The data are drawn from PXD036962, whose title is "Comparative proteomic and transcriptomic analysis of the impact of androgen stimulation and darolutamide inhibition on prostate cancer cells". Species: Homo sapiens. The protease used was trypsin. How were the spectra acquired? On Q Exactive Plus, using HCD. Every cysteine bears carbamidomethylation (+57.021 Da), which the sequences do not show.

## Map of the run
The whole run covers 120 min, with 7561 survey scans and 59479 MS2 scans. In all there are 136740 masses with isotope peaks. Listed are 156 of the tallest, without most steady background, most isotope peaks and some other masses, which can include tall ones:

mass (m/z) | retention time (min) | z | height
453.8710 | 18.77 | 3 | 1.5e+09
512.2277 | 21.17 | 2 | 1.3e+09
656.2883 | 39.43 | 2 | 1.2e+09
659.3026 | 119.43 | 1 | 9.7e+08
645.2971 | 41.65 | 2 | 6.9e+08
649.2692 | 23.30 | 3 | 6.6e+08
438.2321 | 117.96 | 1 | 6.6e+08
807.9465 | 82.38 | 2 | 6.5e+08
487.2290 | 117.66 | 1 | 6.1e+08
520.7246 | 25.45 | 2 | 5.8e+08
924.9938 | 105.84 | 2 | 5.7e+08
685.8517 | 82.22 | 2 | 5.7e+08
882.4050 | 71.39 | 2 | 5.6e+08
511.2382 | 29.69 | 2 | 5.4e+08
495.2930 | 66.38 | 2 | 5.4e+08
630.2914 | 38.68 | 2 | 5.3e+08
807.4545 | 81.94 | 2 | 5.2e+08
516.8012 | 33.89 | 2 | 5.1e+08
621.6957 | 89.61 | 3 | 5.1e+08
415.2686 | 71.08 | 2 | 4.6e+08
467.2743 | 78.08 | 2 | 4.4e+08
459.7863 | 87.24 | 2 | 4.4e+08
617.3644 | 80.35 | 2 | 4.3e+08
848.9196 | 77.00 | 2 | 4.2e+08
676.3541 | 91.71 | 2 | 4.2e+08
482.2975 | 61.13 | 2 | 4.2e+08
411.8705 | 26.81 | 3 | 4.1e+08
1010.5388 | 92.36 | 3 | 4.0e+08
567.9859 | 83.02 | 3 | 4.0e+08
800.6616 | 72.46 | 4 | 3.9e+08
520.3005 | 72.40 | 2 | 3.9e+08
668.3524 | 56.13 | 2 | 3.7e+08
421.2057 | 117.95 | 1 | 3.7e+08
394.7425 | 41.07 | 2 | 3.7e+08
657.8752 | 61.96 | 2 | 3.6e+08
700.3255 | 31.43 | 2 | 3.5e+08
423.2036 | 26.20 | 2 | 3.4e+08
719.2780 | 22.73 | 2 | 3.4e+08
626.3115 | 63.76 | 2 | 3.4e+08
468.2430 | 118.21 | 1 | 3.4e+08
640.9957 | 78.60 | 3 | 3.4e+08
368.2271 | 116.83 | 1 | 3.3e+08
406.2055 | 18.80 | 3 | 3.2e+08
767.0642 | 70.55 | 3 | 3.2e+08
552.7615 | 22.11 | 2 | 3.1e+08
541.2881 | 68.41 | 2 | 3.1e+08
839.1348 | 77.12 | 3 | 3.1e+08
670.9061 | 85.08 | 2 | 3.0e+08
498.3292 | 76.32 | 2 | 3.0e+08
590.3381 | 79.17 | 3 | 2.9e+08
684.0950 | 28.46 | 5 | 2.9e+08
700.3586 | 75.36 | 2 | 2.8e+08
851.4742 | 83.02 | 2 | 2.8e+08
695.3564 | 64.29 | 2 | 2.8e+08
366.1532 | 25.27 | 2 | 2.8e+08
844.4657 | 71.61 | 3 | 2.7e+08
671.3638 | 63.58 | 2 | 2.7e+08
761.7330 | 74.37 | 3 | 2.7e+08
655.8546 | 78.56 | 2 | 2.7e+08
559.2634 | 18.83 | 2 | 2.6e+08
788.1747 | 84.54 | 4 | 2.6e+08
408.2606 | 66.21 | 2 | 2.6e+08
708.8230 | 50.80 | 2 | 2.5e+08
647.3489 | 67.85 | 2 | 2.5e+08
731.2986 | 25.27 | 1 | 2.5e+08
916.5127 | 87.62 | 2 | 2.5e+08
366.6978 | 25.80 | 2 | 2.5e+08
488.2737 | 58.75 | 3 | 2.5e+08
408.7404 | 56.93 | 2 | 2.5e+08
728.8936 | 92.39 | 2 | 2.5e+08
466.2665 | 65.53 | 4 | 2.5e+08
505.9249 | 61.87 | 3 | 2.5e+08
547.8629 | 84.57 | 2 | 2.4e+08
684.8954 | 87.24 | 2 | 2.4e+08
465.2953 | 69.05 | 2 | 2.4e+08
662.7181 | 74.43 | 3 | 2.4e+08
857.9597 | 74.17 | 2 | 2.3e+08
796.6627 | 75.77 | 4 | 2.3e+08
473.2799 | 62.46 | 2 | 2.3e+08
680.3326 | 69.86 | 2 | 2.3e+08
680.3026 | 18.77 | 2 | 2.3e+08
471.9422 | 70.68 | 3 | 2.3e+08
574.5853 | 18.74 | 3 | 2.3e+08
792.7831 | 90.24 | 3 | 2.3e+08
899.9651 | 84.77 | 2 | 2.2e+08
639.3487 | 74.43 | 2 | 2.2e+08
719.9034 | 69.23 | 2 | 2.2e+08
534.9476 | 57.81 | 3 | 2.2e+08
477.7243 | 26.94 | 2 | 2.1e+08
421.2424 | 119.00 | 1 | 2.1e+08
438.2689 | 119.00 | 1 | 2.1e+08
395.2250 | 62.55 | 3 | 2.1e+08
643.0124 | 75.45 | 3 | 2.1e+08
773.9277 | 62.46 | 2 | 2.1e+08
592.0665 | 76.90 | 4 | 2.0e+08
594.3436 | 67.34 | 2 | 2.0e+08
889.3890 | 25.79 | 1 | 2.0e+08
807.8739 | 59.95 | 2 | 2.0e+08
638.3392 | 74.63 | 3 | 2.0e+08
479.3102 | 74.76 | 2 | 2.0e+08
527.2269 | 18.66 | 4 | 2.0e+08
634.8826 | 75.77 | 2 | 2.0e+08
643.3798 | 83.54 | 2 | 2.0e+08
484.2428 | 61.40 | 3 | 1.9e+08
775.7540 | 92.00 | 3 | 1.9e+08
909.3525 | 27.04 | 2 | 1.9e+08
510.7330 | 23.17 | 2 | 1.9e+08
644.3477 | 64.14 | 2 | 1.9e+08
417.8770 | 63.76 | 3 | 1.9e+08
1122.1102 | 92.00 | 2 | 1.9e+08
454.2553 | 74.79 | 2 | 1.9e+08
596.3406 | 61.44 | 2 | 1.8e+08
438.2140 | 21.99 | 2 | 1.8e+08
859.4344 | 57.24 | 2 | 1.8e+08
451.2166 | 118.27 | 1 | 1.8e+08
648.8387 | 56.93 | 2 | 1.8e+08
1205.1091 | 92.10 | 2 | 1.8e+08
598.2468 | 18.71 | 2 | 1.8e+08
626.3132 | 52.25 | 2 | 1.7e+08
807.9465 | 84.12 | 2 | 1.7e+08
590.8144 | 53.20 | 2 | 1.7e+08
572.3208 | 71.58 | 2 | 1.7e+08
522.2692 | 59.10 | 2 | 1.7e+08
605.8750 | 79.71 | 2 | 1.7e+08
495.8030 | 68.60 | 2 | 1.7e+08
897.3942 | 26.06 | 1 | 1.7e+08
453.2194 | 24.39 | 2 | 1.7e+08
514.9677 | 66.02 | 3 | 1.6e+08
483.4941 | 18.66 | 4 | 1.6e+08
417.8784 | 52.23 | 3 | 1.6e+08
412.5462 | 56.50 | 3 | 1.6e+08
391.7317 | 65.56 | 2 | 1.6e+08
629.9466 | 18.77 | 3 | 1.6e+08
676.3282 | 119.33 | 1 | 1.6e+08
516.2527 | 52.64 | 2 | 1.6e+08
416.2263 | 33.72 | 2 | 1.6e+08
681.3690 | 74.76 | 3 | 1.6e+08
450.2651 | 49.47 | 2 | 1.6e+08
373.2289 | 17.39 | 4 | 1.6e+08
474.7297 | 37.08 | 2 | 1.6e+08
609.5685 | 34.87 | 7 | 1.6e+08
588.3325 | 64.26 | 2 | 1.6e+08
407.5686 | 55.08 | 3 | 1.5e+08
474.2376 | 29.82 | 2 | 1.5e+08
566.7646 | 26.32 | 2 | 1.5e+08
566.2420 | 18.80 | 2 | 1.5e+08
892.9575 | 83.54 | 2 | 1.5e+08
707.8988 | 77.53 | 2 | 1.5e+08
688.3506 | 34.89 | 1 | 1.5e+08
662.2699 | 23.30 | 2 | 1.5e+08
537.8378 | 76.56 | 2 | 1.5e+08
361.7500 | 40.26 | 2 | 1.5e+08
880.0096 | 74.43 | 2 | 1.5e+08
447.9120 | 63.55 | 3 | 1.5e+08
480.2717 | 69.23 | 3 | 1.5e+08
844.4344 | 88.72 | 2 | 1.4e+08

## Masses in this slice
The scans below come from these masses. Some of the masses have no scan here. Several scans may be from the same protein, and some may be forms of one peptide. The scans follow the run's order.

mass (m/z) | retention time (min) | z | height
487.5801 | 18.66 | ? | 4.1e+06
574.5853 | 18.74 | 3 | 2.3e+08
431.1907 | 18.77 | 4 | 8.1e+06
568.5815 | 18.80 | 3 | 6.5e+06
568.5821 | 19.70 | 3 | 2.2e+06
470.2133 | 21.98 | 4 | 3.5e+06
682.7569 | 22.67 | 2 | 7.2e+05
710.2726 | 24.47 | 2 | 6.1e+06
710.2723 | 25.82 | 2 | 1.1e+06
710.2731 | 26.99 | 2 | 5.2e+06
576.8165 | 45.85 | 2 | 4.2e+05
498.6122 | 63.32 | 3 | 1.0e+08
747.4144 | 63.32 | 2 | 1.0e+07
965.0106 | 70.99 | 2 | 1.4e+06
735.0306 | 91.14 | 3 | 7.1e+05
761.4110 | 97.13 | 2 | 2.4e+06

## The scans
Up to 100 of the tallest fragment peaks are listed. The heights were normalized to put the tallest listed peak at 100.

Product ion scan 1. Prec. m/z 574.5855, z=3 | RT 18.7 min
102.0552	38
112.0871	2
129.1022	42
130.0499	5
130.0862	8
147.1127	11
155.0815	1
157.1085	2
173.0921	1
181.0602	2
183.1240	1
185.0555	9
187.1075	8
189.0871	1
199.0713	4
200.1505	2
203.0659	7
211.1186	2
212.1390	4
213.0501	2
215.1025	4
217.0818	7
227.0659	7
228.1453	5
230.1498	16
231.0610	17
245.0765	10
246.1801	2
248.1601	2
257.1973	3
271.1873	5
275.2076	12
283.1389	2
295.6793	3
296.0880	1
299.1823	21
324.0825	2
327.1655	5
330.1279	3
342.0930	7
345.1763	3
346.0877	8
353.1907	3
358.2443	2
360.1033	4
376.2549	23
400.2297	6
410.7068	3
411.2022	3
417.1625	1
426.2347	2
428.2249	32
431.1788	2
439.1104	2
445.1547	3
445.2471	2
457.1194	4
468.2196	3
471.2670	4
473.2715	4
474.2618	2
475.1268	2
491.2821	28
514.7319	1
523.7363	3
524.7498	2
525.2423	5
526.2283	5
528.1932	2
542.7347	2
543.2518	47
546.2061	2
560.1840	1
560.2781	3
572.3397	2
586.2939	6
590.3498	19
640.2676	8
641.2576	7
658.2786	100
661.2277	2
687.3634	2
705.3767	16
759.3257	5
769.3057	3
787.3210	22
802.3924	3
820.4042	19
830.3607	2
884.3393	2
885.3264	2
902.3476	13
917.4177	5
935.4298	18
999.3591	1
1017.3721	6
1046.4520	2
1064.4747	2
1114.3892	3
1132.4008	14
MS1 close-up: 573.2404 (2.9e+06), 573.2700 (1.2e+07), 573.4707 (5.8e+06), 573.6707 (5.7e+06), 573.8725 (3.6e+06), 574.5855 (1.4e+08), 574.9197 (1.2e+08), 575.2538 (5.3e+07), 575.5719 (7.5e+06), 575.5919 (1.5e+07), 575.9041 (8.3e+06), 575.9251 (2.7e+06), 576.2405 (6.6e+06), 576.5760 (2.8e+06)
Fragment assignments: y1 = 147.1127; y2 = 275.2076; y3 = 376.2549; y4 = 491.2821; y5 = 590.3498; y5++ = 295.6793; y6 = 705.3767; y6++ = 353.1907; y7 = 820.4042; y7++ = 410.7068; y8 = 935.4298; y8++ = 468.2196; y9 = 1064.4747; b2 = 228.1453; b3 = 299.1823; b4 = 428.2249; b5 = 543.2518; b6 = 658.2786; b7 = 787.3210; b8 = 902.3476; b9 = 1017.3721; b10 = 1132.4008; y1-H2O = 129.1022; y1-NH3 = 130.0862; y2-H2O = 257.1973; y3-H2O = 358.2443; y4-H2O = 473.2715; y5-H2O = 572.3397; y6-H2O = 687.3634; y7-H2O = 802.3924; y8-H2O = 917.4177; y9-H2O++ = 523.7363; b2-NH3 = 211.1186; b4-NH3 = 411.2022; b5-H2O = 525.2423; b5-NH3 = 526.2283; b6-H2O = 640.2676; b6-NH3 = 641.2576; b7-H2O = 769.3057; b8-H2O = 884.3393; b8-NH3 = 885.3264; b9-H2O = 999.3591; b10-H2O = 1114.3892; a2 = 200.1505; a3 = 271.1873; a4 = 400.2297; a7 = 759.3257; internal-DV-CO = 187.1075; internal-DT-CO = 189.0871; internal-DT-H2O = 199.0713; internal-DD-CO = 203.0659; internal-TK-H2O = 212.1390; internal-DV = 215.1025; internal-DT = 217.0818; internal-ED-H2O = 227.0659; internal-TK = 230.1498; internal-DD = 231.0610; internal-ED = 245.0765; internal-DTK-H2O = 327.1655; internal-DDV = 330.1279; internal-EDD-H2O = 342.0930; internal-DTK = 345.1763; internal-DDD = 346.0877; internal-EDD = 360.1033; internal-DVDT = 431.1788; internal-DDDV = 445.1547; internal-DDED = 475.1268; E immonium = 102.0552; R-NH3 immonium = 112.0871
Rank 1: RAAEDDEDDDVDTKK (0.99)
From: Prothymosin alpha (PTMA, P06454)

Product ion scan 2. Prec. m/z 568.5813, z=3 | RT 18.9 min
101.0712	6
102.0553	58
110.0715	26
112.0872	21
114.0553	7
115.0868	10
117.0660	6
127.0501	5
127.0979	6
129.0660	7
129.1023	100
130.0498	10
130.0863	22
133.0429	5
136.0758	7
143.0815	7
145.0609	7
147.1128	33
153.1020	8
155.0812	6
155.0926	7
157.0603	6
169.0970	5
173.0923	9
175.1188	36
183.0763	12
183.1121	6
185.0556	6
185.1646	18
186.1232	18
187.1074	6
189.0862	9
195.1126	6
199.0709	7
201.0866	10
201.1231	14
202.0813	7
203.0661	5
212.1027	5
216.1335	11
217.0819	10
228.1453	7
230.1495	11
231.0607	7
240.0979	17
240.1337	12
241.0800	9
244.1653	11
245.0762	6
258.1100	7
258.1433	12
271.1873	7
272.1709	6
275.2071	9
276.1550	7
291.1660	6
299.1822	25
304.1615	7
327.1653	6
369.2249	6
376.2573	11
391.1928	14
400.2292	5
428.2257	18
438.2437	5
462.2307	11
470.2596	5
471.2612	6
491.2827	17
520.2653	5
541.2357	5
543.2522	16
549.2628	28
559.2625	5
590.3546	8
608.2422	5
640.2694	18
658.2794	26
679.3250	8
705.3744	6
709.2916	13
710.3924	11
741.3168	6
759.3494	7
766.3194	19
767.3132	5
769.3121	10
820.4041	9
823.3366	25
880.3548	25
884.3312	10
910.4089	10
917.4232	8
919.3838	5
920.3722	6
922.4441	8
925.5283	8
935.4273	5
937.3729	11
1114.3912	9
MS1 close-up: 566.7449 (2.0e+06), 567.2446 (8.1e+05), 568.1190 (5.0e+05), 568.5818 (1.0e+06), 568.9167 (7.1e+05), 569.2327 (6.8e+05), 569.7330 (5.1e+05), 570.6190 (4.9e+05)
Fragment assignments: y1 = 147.1128; y2 = 275.2071; y3 = 376.2573; y4 = 491.2827; y5 = 590.3546; y6 = 705.3744; y7 = 820.4041; y8 = 935.4273; b2 = 228.1453; b3 = 299.1822; b4 = 428.2257; b5 = 543.2522; b6 = 640.2694; b7 = 769.3121; b8 = 884.3312; b10 = 1114.3912; y1-H2O = 129.1023; y1-NH3 = 130.0863; y8-H2O = 917.4232; a3 = 271.1873; a4 = 400.2292; a7 = 741.3168; E immonium = 102.0553; R-NH3 immonium = 112.0872
Rank 1: RAAEDD[Dehydrated]EDDDVDTKK (0.40); or RAAEDDE[Dehydrated]DDDVDTKK (0.30); or RAAEDDED[Dehydrated]DDVDTKK (0.15)
From: Prothymosin alpha (PTMA, P06454)

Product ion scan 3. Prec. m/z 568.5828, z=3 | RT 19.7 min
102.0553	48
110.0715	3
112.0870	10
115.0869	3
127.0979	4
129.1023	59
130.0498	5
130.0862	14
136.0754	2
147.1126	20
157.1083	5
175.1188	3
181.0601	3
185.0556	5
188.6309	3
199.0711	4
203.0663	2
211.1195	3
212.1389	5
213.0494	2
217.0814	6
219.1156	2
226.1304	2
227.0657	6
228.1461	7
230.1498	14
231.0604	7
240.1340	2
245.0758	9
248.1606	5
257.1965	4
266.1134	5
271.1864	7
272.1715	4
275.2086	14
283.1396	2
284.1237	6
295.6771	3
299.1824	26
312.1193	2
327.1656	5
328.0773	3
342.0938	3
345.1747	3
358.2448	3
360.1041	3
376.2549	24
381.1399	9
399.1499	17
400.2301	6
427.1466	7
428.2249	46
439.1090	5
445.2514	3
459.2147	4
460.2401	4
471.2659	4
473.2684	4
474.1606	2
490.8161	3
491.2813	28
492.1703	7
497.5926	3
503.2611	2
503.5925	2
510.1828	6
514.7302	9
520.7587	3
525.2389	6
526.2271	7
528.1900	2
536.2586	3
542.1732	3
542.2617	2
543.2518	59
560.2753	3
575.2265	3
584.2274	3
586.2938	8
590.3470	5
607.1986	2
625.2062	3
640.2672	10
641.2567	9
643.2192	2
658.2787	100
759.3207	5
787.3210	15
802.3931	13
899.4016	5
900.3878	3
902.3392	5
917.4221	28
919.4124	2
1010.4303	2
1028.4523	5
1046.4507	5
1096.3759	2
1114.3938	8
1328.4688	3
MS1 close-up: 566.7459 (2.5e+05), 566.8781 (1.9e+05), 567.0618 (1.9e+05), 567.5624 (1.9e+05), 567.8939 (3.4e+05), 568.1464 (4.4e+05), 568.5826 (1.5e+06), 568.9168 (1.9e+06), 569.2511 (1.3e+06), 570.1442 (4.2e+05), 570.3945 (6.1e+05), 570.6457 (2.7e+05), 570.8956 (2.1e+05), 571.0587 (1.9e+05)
Fragment assignments: y1 = 147.1126; y2 = 275.2086; y3 = 376.2549; y3++ = 188.6309; y4 = 491.2813; y5 = 590.3470; y5++ = 295.6771; y7 = 802.3931; y8 = 917.4221; y8++ = 459.2147; y9 = 1046.4507; b2 = 228.1461; b3 = 299.1824; b4 = 428.2249; b5 = 543.2518; b6 = 658.2787; b7 = 787.3210; b8 = 902.3392; b10 = 1114.3938; y1-H2O = 129.1023; y1-NH3 = 130.0862; y2-H2O = 257.1965; y3-H2O = 358.2448; y4-H2O = 473.2684; y8-H2O = 899.4016; y8-NH3 = 900.3878; y9-H2O = 1028.4523; y9-H2O++ = 514.7302; b2-NH3 = 211.1195; b5-H2O = 525.2389; b5-NH3 = 526.2271; b6-H2O = 640.2672; b6-NH3 = 641.2567; b10-H2O = 1096.3759; a3 = 271.1864; a4 = 400.2301; a7 = 759.3207; internal-DD[Dehydrated]-CO = 185.0556; internal-DT-H2O = 199.0711; internal-DD-CO = 203.0663; internal-TK-H2O = 212.1389; internal-DD[Dehydrated] = 213.0494; internal-DT = 217.0814; internal-ED-H2O = 227.0657; internal-TK = 230.1498; internal-DD = 231.0604; internal-ED = 245.0758; internal-D[Dehydrated]DV = 312.1193; internal-DTK-H2O = 327.1656; internal-DD[Dehydrated]D = 328.0773; internal-EDD[Dehydrated] = 342.0938; internal-DTK = 345.1747; internal-EDD = 360.1041; internal-DD[Dehydrated]DV = 427.1466; E immonium = 102.0553; R-NH3 immonium = 112.0870
Rank 1: RAAEDDEDD[Dehydrated]DVDTKK (0.45); or RAAEDDEDDD[Dehydrated]VDTKK (0.45)
From: Prothymosin alpha (PTMA, P06454)

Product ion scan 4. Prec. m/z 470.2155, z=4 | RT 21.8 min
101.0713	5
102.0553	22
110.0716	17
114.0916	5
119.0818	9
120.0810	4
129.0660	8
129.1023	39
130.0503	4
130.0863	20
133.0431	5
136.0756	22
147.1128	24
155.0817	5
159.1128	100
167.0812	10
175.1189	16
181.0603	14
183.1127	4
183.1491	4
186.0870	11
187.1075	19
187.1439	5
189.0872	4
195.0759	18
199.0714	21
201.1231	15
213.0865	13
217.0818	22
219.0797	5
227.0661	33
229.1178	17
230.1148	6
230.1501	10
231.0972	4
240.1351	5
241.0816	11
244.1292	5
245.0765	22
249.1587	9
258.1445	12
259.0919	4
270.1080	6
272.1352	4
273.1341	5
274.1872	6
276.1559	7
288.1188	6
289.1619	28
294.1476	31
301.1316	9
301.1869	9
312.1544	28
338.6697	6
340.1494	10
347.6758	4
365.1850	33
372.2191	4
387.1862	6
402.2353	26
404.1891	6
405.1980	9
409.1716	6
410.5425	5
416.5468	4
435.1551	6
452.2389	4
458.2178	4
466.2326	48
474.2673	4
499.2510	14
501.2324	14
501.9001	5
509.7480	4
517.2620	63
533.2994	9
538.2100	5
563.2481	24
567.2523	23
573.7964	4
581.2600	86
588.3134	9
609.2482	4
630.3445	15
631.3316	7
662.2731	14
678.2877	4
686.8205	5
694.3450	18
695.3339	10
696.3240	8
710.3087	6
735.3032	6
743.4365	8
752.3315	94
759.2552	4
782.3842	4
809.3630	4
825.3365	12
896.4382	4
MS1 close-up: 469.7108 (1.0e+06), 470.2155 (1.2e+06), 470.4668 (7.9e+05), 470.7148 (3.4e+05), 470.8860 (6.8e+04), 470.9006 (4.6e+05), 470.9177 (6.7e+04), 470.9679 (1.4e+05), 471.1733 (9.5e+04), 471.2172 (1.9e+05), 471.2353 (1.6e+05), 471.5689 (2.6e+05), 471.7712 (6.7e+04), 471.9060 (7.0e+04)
Fragment assignments: y1 = 147.1128; y2 = 276.1559; y3 = 405.1980; y4 = 533.2994; y6 = 743.4365; y6++ = 372.2191; y7++ = 452.2389; y8++ = 509.7480; y9++ = 573.7964; b2 = 259.0919; y1-H2O = 129.1023; y1-NH3 = 130.0863; y2-H2O = 258.1445; y3-H2O = 387.1862; y8-NH3++ = 501.2324; y11-H2O++ = 686.8205; b2-H2O = 241.0816; a1 = 102.0553; a2 = 231.0972; Q immonium = 101.0713; C(cam) immonium = 133.0431
Rank 1: EETQEDKDCPIKEEK (0.90)
From: Tyrosine-protein phosphatase non-receptor type 1 (PTPN1, P18031)
Likely interfering peptide: EDIDTAM[Oxidation]K, 2+, precursor 469.71. Ions: b2 = 245.0765; y2 = 294.1476; y3 = 365.1850; y4 = 466.2326; y5 = 581.2600; y6 = 694.3450

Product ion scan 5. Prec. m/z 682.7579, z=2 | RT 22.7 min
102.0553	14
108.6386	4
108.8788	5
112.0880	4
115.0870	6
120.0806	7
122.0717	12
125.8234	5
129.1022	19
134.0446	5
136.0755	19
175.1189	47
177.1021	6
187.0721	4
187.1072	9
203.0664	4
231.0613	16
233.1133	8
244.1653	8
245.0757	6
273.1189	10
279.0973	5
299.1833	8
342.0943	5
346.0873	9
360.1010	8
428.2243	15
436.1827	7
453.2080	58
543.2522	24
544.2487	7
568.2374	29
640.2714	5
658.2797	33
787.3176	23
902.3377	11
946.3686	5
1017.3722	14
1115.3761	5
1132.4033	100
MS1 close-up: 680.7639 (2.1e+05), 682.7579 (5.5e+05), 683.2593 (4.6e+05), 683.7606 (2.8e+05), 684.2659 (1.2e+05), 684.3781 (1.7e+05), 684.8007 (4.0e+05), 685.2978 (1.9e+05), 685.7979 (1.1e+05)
Relative to scan 1, this peptide measures about 357.23 Da lighter. Recurring here: that scan's b3, b4, b5, b6, b7, b9 and b10. Moved by the same mass: scan 1's y4 to 134.0446 (y1 here), y5 to 233.1133 (y2 here).
Fragment assignments: y1 = 134.0446; y2 = 233.1133; b3 = 299.1833; b4 = 428.2243; b5 = 543.2522; b6 = 658.2797; b7 = 787.3176; b9 = 1017.3722; b10 = 1132.4033; b6-H2O = 640.2714; b10-NH3 = 1115.3761; internal-DD-CO = 203.0664; internal-DD = 231.0613; internal-ED = 245.0757; internal-EDD-H2O = 342.0943; internal-DDD = 346.0873; internal-EDD = 360.1010; E immonium = 102.0553; R-NH3 immonium = 112.0880
Rank 1: RAAEDDEDDDVD (0.99)
From: Prothymosin alpha (PTMA, P06454)

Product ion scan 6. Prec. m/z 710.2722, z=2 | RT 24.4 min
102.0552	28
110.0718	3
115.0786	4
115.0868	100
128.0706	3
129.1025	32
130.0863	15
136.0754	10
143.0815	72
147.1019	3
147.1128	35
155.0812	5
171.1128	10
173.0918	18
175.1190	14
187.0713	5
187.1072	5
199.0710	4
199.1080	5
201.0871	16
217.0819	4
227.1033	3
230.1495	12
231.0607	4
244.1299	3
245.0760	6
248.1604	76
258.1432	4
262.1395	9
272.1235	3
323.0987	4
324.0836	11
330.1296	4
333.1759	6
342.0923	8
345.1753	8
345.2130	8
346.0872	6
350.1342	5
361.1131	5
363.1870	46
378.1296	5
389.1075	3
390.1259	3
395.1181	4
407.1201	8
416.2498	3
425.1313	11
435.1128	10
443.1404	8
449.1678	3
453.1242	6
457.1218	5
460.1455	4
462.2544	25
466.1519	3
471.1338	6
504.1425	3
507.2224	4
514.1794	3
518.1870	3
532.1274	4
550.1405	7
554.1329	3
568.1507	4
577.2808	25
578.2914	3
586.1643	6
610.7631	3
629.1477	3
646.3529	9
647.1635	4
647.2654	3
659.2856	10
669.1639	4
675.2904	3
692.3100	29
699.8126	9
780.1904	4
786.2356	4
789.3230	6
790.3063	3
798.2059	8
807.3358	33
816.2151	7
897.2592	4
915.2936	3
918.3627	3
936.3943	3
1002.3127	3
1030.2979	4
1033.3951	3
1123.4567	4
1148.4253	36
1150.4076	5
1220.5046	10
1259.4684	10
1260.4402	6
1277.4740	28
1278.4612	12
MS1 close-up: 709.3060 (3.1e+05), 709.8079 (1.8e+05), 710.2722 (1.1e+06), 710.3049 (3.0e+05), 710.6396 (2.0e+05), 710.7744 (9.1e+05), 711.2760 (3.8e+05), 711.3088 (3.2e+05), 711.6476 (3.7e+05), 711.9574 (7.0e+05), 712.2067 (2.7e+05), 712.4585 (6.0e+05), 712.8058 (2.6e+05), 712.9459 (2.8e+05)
Fragment assignments: y1 = 147.1128; y2 = 248.1604; y3 = 363.1870; y4 = 462.2544; y5 = 577.2808; y6 = 692.3100; y7 = 807.3358; y9 = 1033.3951; y10 = 1148.4253; y11 = 1277.4740; b2 = 143.0815; b3 = 272.1235; y1-H2O = 129.1025; y1-NH3 = 130.0863; y2-H2O = 230.1495; y3-H2O = 345.1753; y7-H2O = 789.3230; y7-NH3 = 790.3063; y8-H2O = 918.3627; y11-NH3 = 1260.4402; b5-H2O = 466.1519; a2 = 115.0868; a3 = 244.1299; internal-AE-CO = 173.0918; internal-DT-H2O = 199.0710; internal-AE = 201.0871; internal-DT = 217.0819; internal-DD = 231.0607; internal-ED = 245.0760; internal-EDD[Dehydrated]-H2O = 324.0836; internal-DDV = 330.1296; internal-EDD[Dehydrated] = 342.0923; internal-DDD = 346.0872; internal-DD[Dehydrated]ED = 457.1218; internal-EDD[Dehydrated]E = 471.1338; E immonium = 102.0552
Rank 1: AAEDD[Dehydrated]EDDDVDTK (0.60); or AAED[Dehydrated]DEDDDVDTK (0.30); or something unlisted (0.10)
From: Prothymosin alpha (PTMA, P06454)

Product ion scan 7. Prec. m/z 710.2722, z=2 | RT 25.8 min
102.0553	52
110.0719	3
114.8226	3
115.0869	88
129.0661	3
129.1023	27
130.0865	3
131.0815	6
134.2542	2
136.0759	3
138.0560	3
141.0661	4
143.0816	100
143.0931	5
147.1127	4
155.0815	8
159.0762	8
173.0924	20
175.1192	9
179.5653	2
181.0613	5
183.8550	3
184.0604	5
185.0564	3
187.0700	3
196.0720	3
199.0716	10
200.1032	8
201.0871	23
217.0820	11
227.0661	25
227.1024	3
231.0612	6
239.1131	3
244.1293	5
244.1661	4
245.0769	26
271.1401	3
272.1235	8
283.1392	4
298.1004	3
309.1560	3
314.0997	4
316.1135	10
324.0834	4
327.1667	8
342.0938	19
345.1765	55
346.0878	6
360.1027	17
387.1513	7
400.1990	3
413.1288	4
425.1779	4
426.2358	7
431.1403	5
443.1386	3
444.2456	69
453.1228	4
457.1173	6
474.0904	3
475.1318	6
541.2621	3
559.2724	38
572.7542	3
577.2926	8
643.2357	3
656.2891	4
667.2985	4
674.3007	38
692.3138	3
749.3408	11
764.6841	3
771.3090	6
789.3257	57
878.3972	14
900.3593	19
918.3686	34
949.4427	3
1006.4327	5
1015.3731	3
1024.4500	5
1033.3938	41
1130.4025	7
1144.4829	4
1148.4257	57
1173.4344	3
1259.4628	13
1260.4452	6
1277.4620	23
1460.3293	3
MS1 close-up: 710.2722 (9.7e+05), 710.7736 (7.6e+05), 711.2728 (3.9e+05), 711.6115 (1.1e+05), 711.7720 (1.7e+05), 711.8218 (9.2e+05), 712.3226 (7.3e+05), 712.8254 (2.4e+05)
Fragment assignments: none
Rank 1: none found

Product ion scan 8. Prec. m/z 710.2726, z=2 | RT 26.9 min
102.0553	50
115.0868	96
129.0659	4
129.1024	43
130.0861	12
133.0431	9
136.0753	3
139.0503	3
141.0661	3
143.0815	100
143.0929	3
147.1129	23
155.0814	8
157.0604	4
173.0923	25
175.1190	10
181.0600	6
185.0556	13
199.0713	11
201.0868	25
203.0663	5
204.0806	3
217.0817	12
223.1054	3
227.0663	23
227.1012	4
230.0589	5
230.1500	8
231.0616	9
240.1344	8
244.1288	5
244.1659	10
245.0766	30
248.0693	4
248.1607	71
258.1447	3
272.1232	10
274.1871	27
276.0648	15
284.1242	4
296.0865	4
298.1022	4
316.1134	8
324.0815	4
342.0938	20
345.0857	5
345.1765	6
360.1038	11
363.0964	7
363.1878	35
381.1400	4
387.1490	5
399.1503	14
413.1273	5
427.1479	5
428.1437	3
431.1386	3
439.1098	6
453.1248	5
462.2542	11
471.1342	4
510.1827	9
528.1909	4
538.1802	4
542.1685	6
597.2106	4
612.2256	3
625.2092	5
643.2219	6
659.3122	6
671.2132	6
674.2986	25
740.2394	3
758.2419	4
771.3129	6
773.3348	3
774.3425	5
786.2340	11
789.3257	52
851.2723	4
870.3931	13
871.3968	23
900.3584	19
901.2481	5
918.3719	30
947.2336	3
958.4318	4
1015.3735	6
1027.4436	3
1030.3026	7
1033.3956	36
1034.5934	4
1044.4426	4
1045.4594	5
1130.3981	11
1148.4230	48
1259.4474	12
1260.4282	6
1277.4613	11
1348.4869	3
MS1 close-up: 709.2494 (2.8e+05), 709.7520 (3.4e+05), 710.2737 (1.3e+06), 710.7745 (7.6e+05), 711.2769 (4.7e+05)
Fragment assignments: y1 = 147.1129; y2 = 248.1607; y3 = 363.1878; y4 = 462.2542; y6 = 674.2986; y7 = 789.3257; y8 = 918.3719; y9 = 1033.3956; y10 = 1148.4230; y11 = 1277.4613; b2 = 143.0815; b3 = 272.1232; b4 = 387.1490; y1-H2O = 129.1024; y1-NH3 = 130.0861; y2-H2O = 230.1500; y3-H2O = 345.1765; y7-H2O = 771.3129; y8-H2O = 900.3584; y11-H2O = 1259.4474; y11-NH3 = 1260.4282; a2 = 115.0868; a3 = 244.1288; internal-AE-CO = 173.0923; internal-DT-H2O = 199.0713; internal-AE = 201.0868; internal-DD-CO = 203.0663; internal-DT = 217.0817; internal-ED-H2O = 227.0663; internal-DD = 231.0616; internal-ED = 245.0766; internal-AED-H2O = 298.1022; internal-AED = 316.1134; internal-EDD-H2O = 342.0938; internal-EDD = 360.1038; internal-DDD[Dehydrated]V = 427.1479; internal-AEDD = 431.1386; E immonium = 102.0553
Rank 1: AAEDDEDDD[Dehydrated]VDTK (0.50); or AAEDDEDD[Dehydrated]DVDTK (0.40)
From: Prothymosin alpha (PTMA, P06454)

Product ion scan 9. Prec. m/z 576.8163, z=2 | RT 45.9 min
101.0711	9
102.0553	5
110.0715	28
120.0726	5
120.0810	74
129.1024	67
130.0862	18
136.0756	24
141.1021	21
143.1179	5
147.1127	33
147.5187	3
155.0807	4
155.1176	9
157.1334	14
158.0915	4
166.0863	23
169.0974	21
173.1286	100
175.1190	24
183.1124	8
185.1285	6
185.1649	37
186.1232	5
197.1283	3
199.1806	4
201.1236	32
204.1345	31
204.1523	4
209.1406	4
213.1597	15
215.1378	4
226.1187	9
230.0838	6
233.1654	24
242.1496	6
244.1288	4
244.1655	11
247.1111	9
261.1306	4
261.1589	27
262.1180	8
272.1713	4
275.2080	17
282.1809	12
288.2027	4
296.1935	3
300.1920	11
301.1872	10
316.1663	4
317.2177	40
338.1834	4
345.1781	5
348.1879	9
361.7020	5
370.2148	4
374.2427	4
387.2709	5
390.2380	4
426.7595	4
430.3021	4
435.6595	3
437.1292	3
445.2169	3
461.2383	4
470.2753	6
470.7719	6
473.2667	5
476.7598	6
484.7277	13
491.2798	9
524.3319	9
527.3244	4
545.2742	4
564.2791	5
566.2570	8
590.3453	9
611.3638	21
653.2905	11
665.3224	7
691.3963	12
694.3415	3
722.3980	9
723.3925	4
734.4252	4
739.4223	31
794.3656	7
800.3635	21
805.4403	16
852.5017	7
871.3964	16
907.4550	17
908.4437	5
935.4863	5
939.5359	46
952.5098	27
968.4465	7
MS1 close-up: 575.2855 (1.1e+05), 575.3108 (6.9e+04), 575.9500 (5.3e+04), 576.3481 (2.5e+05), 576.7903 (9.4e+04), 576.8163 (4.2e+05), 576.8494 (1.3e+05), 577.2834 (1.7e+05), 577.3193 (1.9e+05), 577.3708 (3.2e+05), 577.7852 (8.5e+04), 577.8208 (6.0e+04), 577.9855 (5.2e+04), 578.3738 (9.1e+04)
Fragment assignments: y1 = 147.1127; y2 = 275.2080; y3 = 390.2380; y4 = 491.2798; y5 = 590.3453; y6 = 691.3963; y7 = 805.4403; y8 = 952.5098; y8++ = 476.7598; b2 = 201.1236; b3 = 348.1879; y1-H2O = 129.1024; y1-NH3 = 130.0862; y4-H2O = 473.2667; y8-NH3 = 935.4863; b2-H2O = 183.1124; b5-H2O = 545.2742; a2 = 173.1286; internal-TDK = 345.1781; F immonium = 120.0810
Rank 1: SLFNTVTDKK (0.99)
From: UDP-glucose 6-dehydrogenase (UGDH, O60701)

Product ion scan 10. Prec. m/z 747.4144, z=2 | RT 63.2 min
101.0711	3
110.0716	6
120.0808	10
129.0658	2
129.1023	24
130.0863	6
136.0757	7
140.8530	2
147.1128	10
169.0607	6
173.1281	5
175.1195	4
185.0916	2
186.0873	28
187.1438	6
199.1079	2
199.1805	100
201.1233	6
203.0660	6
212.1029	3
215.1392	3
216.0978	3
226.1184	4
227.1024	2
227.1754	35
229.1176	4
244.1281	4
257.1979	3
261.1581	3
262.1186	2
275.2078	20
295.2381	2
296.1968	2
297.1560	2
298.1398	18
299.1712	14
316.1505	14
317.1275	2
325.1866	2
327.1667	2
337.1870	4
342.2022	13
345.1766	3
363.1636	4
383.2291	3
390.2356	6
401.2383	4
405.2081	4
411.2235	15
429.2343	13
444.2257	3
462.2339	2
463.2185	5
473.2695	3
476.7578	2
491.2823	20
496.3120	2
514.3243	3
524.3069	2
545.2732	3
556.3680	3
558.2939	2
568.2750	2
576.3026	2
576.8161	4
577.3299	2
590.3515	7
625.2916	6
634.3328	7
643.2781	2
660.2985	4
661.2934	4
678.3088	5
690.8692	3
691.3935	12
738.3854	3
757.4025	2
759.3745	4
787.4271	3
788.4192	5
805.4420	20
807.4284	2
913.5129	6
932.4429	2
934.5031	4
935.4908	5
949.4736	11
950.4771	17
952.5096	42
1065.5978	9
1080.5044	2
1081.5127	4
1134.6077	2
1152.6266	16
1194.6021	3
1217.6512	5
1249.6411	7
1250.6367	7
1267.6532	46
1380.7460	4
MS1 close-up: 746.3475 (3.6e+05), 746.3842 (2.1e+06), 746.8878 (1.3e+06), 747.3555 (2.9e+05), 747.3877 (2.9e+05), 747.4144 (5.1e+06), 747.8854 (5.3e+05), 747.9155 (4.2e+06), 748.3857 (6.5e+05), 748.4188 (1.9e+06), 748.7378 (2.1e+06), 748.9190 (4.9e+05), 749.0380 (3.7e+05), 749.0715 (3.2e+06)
Relative to scan 9, the neutral mass is about 341.20 Da heavier. Recurring here: scan 9's y2, y3, y4, y5, y6, y7, y8 and y8++.
Fragment assignments: y1 = 147.1128; y2 = 275.2078; y3 = 390.2356; y4 = 491.2823; y5 = 590.3515; y6 = 691.3935; y7 = 805.4420; y8 = 952.5096; y8++ = 476.7578; y9 = 1065.5978; y10 = 1152.6266; y10++ = 576.8161; y11 = 1267.6532; y11++ = 634.3328; y12 = 1380.7460; y12++ = 690.8692; b2 = 227.1754; b3 = 342.2022; b4 = 429.2343; y1-H2O = 129.1023; y1-NH3 = 130.0863; y2-H2O = 257.1979; y4-H2O = 473.2695; y7-H2O = 787.4271; y7-NH3 = 788.4192; y8-H2O = 934.5031; y8-NH3 = 935.4908; y10-H2O = 1134.6077; y11-H2O = 1249.6411; y11-NH3 = 1250.6367; b4-H2O = 411.2235; b5-H2O = 524.3069; a2 = 199.1805; a4 = 401.2383; internal-SL-CO = 173.1281; internal-SL = 201.1233; internal-DS = 203.0660; internal-NT = 216.0978; internal-ID = 229.1176; internal-DK = 244.1281; internal-LF = 261.1581; internal-FN = 262.1186; internal-IDS-H2O = 298.1398; internal-IDS = 316.1505; internal-TDK-H2O = 327.1667; internal-TDK = 345.1766; internal-FNT = 363.1636; internal-SLFN = 462.2339; internal-DSLF = 463.2185; F immonium = 120.0808
Rank 1: IIDSLFNTVTDKK (0.99)
From: UDP-glucose 6-dehydrogenase (UGDH, O60701)

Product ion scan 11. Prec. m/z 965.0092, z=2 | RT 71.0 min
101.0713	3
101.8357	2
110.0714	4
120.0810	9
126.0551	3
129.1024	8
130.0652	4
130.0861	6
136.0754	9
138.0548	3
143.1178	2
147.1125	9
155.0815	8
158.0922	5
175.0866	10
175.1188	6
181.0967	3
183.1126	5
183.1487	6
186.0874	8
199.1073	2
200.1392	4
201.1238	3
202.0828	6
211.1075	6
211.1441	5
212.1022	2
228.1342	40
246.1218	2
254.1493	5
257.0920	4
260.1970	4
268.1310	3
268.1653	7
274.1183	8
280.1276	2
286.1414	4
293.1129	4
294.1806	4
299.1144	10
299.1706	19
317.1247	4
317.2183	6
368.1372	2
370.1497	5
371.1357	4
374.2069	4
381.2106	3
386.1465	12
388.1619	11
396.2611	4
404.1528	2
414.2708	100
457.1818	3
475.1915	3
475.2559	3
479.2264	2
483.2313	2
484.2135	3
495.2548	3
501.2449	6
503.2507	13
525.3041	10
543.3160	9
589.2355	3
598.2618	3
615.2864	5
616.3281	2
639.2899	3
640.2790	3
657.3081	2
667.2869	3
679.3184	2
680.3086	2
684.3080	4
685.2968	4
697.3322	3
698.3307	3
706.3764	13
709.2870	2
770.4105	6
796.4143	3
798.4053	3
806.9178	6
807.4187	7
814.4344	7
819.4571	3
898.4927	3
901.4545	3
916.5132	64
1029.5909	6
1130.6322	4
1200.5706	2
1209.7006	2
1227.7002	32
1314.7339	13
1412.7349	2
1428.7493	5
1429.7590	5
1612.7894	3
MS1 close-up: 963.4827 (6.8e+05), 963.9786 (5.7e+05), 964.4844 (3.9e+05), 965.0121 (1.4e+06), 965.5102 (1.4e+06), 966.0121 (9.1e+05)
Fragment assignments: y1 = 147.1125; y2 = 260.1970; y3 = 317.2183; y4 = 414.2708; y5 = 543.3160; y6 = 706.3764; y7 = 819.4571; y8 = 916.5132; y9 = 1029.5909; y10 = 1130.6322; y11 = 1227.7002; y12 = 1314.7339; b2 = 228.1342; b3 = 299.1706; b4 = 501.2449; b5 = 615.2864; b14 = 1612.7894; y1-H2O = 129.1024; y1-NH3 = 130.0861; y4-H2O = 396.2611; y5-H2O = 525.3041; y8-H2O = 898.4927; y11-H2O = 1209.7006; y14-H2O++ = 806.9178; y14-NH3++ = 807.4187; b2-NH3 = 211.1075; b4-H2O = 483.2313; b4-NH3 = 484.2135; b5-NH3 = 598.2618; b6-H2O = 684.3080; b6-NH3 = 685.2968; a2 = 200.1392; internal-PG = 155.0815; internal-NA-CO = 158.0922; internal-PT-H2O = 181.0967; internal-LP-CO = 183.1487; internal-NA = 186.0874; internal-PT = 199.1073; internal-NS = 202.0828; internal-LP = 211.1441; internal-AW[Oxidation]-CO = 246.1218; internal-SPT-H2O = 268.1310; internal-PGL = 268.1653; internal-AW[Oxidation] = 274.1183; internal-SPT = 286.1414; internal-YE = 293.1129; internal-W[Oxidation]N = 317.1247; internal-PIY = 374.2069; internal-W[Oxidation]NS-H2O = 386.1465; internal-NAW[Oxidation] = 388.1619; internal-W[Oxidation]NS = 404.1528; internal-AW[Oxidation]NS = 475.1915; internal-PIYE = 503.2507; Y immonium = 136.0754
Rank 1: INAW[Oxidation]NSPTLPIYEPGLK (0.90)
From: UDP-glucose 6-dehydrogenase (UGDH, O60701)

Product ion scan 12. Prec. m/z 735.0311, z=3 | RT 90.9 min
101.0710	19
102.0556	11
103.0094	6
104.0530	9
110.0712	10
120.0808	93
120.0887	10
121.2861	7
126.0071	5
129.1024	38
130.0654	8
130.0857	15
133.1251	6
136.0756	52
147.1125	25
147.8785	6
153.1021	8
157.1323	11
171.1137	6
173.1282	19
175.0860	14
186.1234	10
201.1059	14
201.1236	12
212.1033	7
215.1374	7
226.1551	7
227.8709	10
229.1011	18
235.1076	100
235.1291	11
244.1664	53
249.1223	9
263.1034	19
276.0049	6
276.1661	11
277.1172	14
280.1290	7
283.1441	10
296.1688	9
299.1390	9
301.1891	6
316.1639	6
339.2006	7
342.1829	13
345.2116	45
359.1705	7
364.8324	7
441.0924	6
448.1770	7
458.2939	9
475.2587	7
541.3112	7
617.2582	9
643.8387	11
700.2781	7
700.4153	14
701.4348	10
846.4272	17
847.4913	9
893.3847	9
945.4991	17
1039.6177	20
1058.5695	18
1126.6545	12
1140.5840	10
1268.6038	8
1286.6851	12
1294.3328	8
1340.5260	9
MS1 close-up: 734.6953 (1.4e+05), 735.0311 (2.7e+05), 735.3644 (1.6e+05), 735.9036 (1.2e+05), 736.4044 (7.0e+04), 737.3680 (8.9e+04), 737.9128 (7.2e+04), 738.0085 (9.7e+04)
Fragment assignments: y1 = 147.1125; y2 = 244.1664; y3 = 345.2116; y4 = 458.2939; y6 = 700.4153; y7 = 847.4913; b2 = 263.1034; b4 = 448.1770; y1-H2O = 129.1024; y1-NH3 = 130.0857; y2-H2O = 226.1551; b5-NH3++ = 280.1290; a2 = 235.1076; internal-GK = 186.1234; internal-PN = 212.1033; internal-LT = 215.1374; internal-FE-CO = 249.1223; internal-FE = 277.1172; internal-PNF = 359.1705; internal-PNFEE = 617.2582; Q immonium = 101.0710; E immonium = 102.0556; F immonium = 120.0808; Y immonium = 136.0756
Rank 1: DFQGKPNFEEYFEILTPK as its M+1 isotope (0.90)
From: Guanylate cyclase soluble subunit alpha-1 (GUCY1A1, Q02108)

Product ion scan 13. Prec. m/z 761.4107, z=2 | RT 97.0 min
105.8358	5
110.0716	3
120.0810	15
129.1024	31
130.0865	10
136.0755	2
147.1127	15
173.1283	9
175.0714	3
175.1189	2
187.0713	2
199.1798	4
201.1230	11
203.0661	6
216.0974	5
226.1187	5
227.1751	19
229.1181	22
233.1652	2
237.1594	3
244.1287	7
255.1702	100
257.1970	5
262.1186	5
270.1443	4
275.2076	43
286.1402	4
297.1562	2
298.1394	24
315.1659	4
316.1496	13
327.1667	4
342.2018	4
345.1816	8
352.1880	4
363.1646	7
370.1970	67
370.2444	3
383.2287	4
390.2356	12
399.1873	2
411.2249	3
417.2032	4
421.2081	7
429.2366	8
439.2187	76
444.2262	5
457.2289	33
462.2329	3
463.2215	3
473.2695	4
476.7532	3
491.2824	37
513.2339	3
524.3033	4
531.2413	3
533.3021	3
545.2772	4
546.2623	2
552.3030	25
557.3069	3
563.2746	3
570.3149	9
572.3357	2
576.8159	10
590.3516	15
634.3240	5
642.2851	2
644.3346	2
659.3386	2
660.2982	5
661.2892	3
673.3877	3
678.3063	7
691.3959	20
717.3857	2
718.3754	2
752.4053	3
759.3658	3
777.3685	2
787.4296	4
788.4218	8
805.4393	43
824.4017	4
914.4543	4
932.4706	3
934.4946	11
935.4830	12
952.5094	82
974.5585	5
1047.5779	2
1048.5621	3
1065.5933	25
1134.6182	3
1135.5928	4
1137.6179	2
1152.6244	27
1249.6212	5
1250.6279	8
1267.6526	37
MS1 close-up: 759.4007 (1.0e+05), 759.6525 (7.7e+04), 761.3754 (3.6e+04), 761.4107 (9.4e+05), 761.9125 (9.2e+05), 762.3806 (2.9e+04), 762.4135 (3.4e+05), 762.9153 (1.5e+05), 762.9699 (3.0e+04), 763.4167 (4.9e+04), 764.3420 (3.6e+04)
Relative to scan 10, the neutral mass is about 27.99 Da heavier. Recurring here: that scan's y7, y8, y8++, y9, y10, y10++, y11 and y11++. Moved by the same mass: that scan's b2 to 255.1702, b3 to 370.1970, b4 to 457.2289.
Fragment assignments: y1 = 147.1127; y2 = 275.2076; y3 = 390.2356; y4 = 491.2824; y5 = 590.3516; y6 = 691.3959; y7 = 805.4393; y8 = 952.5094; y8++ = 476.7532; y9 = 1065.5933; y9++ = 533.3021; y10 = 1152.6244; y10++ = 576.8159; y11 = 1267.6526; y11++ = 634.3240; b2 = 255.1702; b3 = 370.1970; b4 = 457.2289; b5 = 570.3149; b6 = 717.3857; b8 = 932.4706; y1-H2O = 129.1024; y1-NH3 = 130.0865; y2-H2O = 257.1970; y4-H2O = 473.2695; y5-H2O = 572.3357; y6-H2O = 673.3877; y7-H2O = 787.4296; y7-NH3 = 788.4218; y8-H2O = 934.4946; y8-NH3 = 935.4830; y9-H2O = 1047.5779; y9-NH3 = 1048.5621; y10-H2O = 1134.6182; y10-NH3 = 1135.5928; y11-NH3 = 1250.6279; b2-H2O = 237.1594; b3-H2O = 352.1880; b4-H2O = 439.2187; b5-H2O = 552.3030; b8-H2O = 914.4543; a2 = 227.1751; a3 = 342.2018; a4 = 429.2366; parent-H2O++ = 752.4053; internal-SL-CO = 173.1283; internal-DS-CO = 175.0714; internal-SL = 201.1230; internal-DS = 203.0661; internal-NT = 216.0974; internal-ID = 229.1181; internal-DK = 244.1287; internal-FN = 262.1186; internal-NTV-H2O = 297.1562; internal-IDS-H2O = 298.1394; internal-NTV = 315.1659; internal-IDS = 316.1496; internal-FNT = 363.1646; internal-SLFN = 462.2329; internal-DSLF = 463.2215; F immonium = 120.0810
Rank 1: [Formyl]-IIDSLFNTVTDKK (0.85); or something unlisted (0.15)
From: UDP-glucose 6-dehydrogenase (UGDH, O60701)

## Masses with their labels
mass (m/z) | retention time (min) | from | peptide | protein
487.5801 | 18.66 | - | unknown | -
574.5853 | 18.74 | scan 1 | RAAEDDEDDDVDTKK | PTMA
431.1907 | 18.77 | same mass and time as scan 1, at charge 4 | RAAEDDEDDDVDTKK | PTMA
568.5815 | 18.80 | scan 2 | RAAEDD[Dehydrated]EDDDVDTKK (site uncertain) | PTMA
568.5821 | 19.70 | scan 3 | RAAEDDEDD[Dehydrated]DVDTKK (site uncertain) | PTMA
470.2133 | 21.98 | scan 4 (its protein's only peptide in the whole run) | EETQEDKDCPIKEEK | PTPN1 (rests on one peptide)
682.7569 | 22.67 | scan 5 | RAAEDDEDDDVD | PTMA
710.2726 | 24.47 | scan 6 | AAEDD[Dehydrated]EDDDVDTK (site uncertain) | PTMA
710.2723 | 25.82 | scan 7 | unknown | -
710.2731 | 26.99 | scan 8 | AAEDDEDDD[Dehydrated]VDTK (site uncertain) | PTMA
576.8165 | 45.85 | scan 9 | SLFNTVTDKK | UGDH
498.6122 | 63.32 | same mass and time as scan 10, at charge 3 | IIDSLFNTVTDKK | UGDH
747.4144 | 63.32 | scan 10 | IIDSLFNTVTDKK | UGDH
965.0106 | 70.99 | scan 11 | INAW[Oxidation]NSPTLPIYEPGLK | UGDH
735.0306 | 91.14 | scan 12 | DFQGKPNFEEYFEILTPK as its M+1 isotope | GUCY1A1
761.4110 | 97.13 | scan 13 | [Formyl]-IIDSLFNTVTDKK | UGDH

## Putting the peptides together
- Scans 1, 2, 3, 5, 6 and 8: 3 peptides of Prothymosin alpha (PTMA, P06454). These scans cover residues 90-104 of its 111 residues.
- Scans 9, 10, 11 and 13: 3 peptides of UDP-glucose 6-dehydrogenase (UGDH, O60701). These scans cover residues 42-58 and 318-330 of its 494 residues.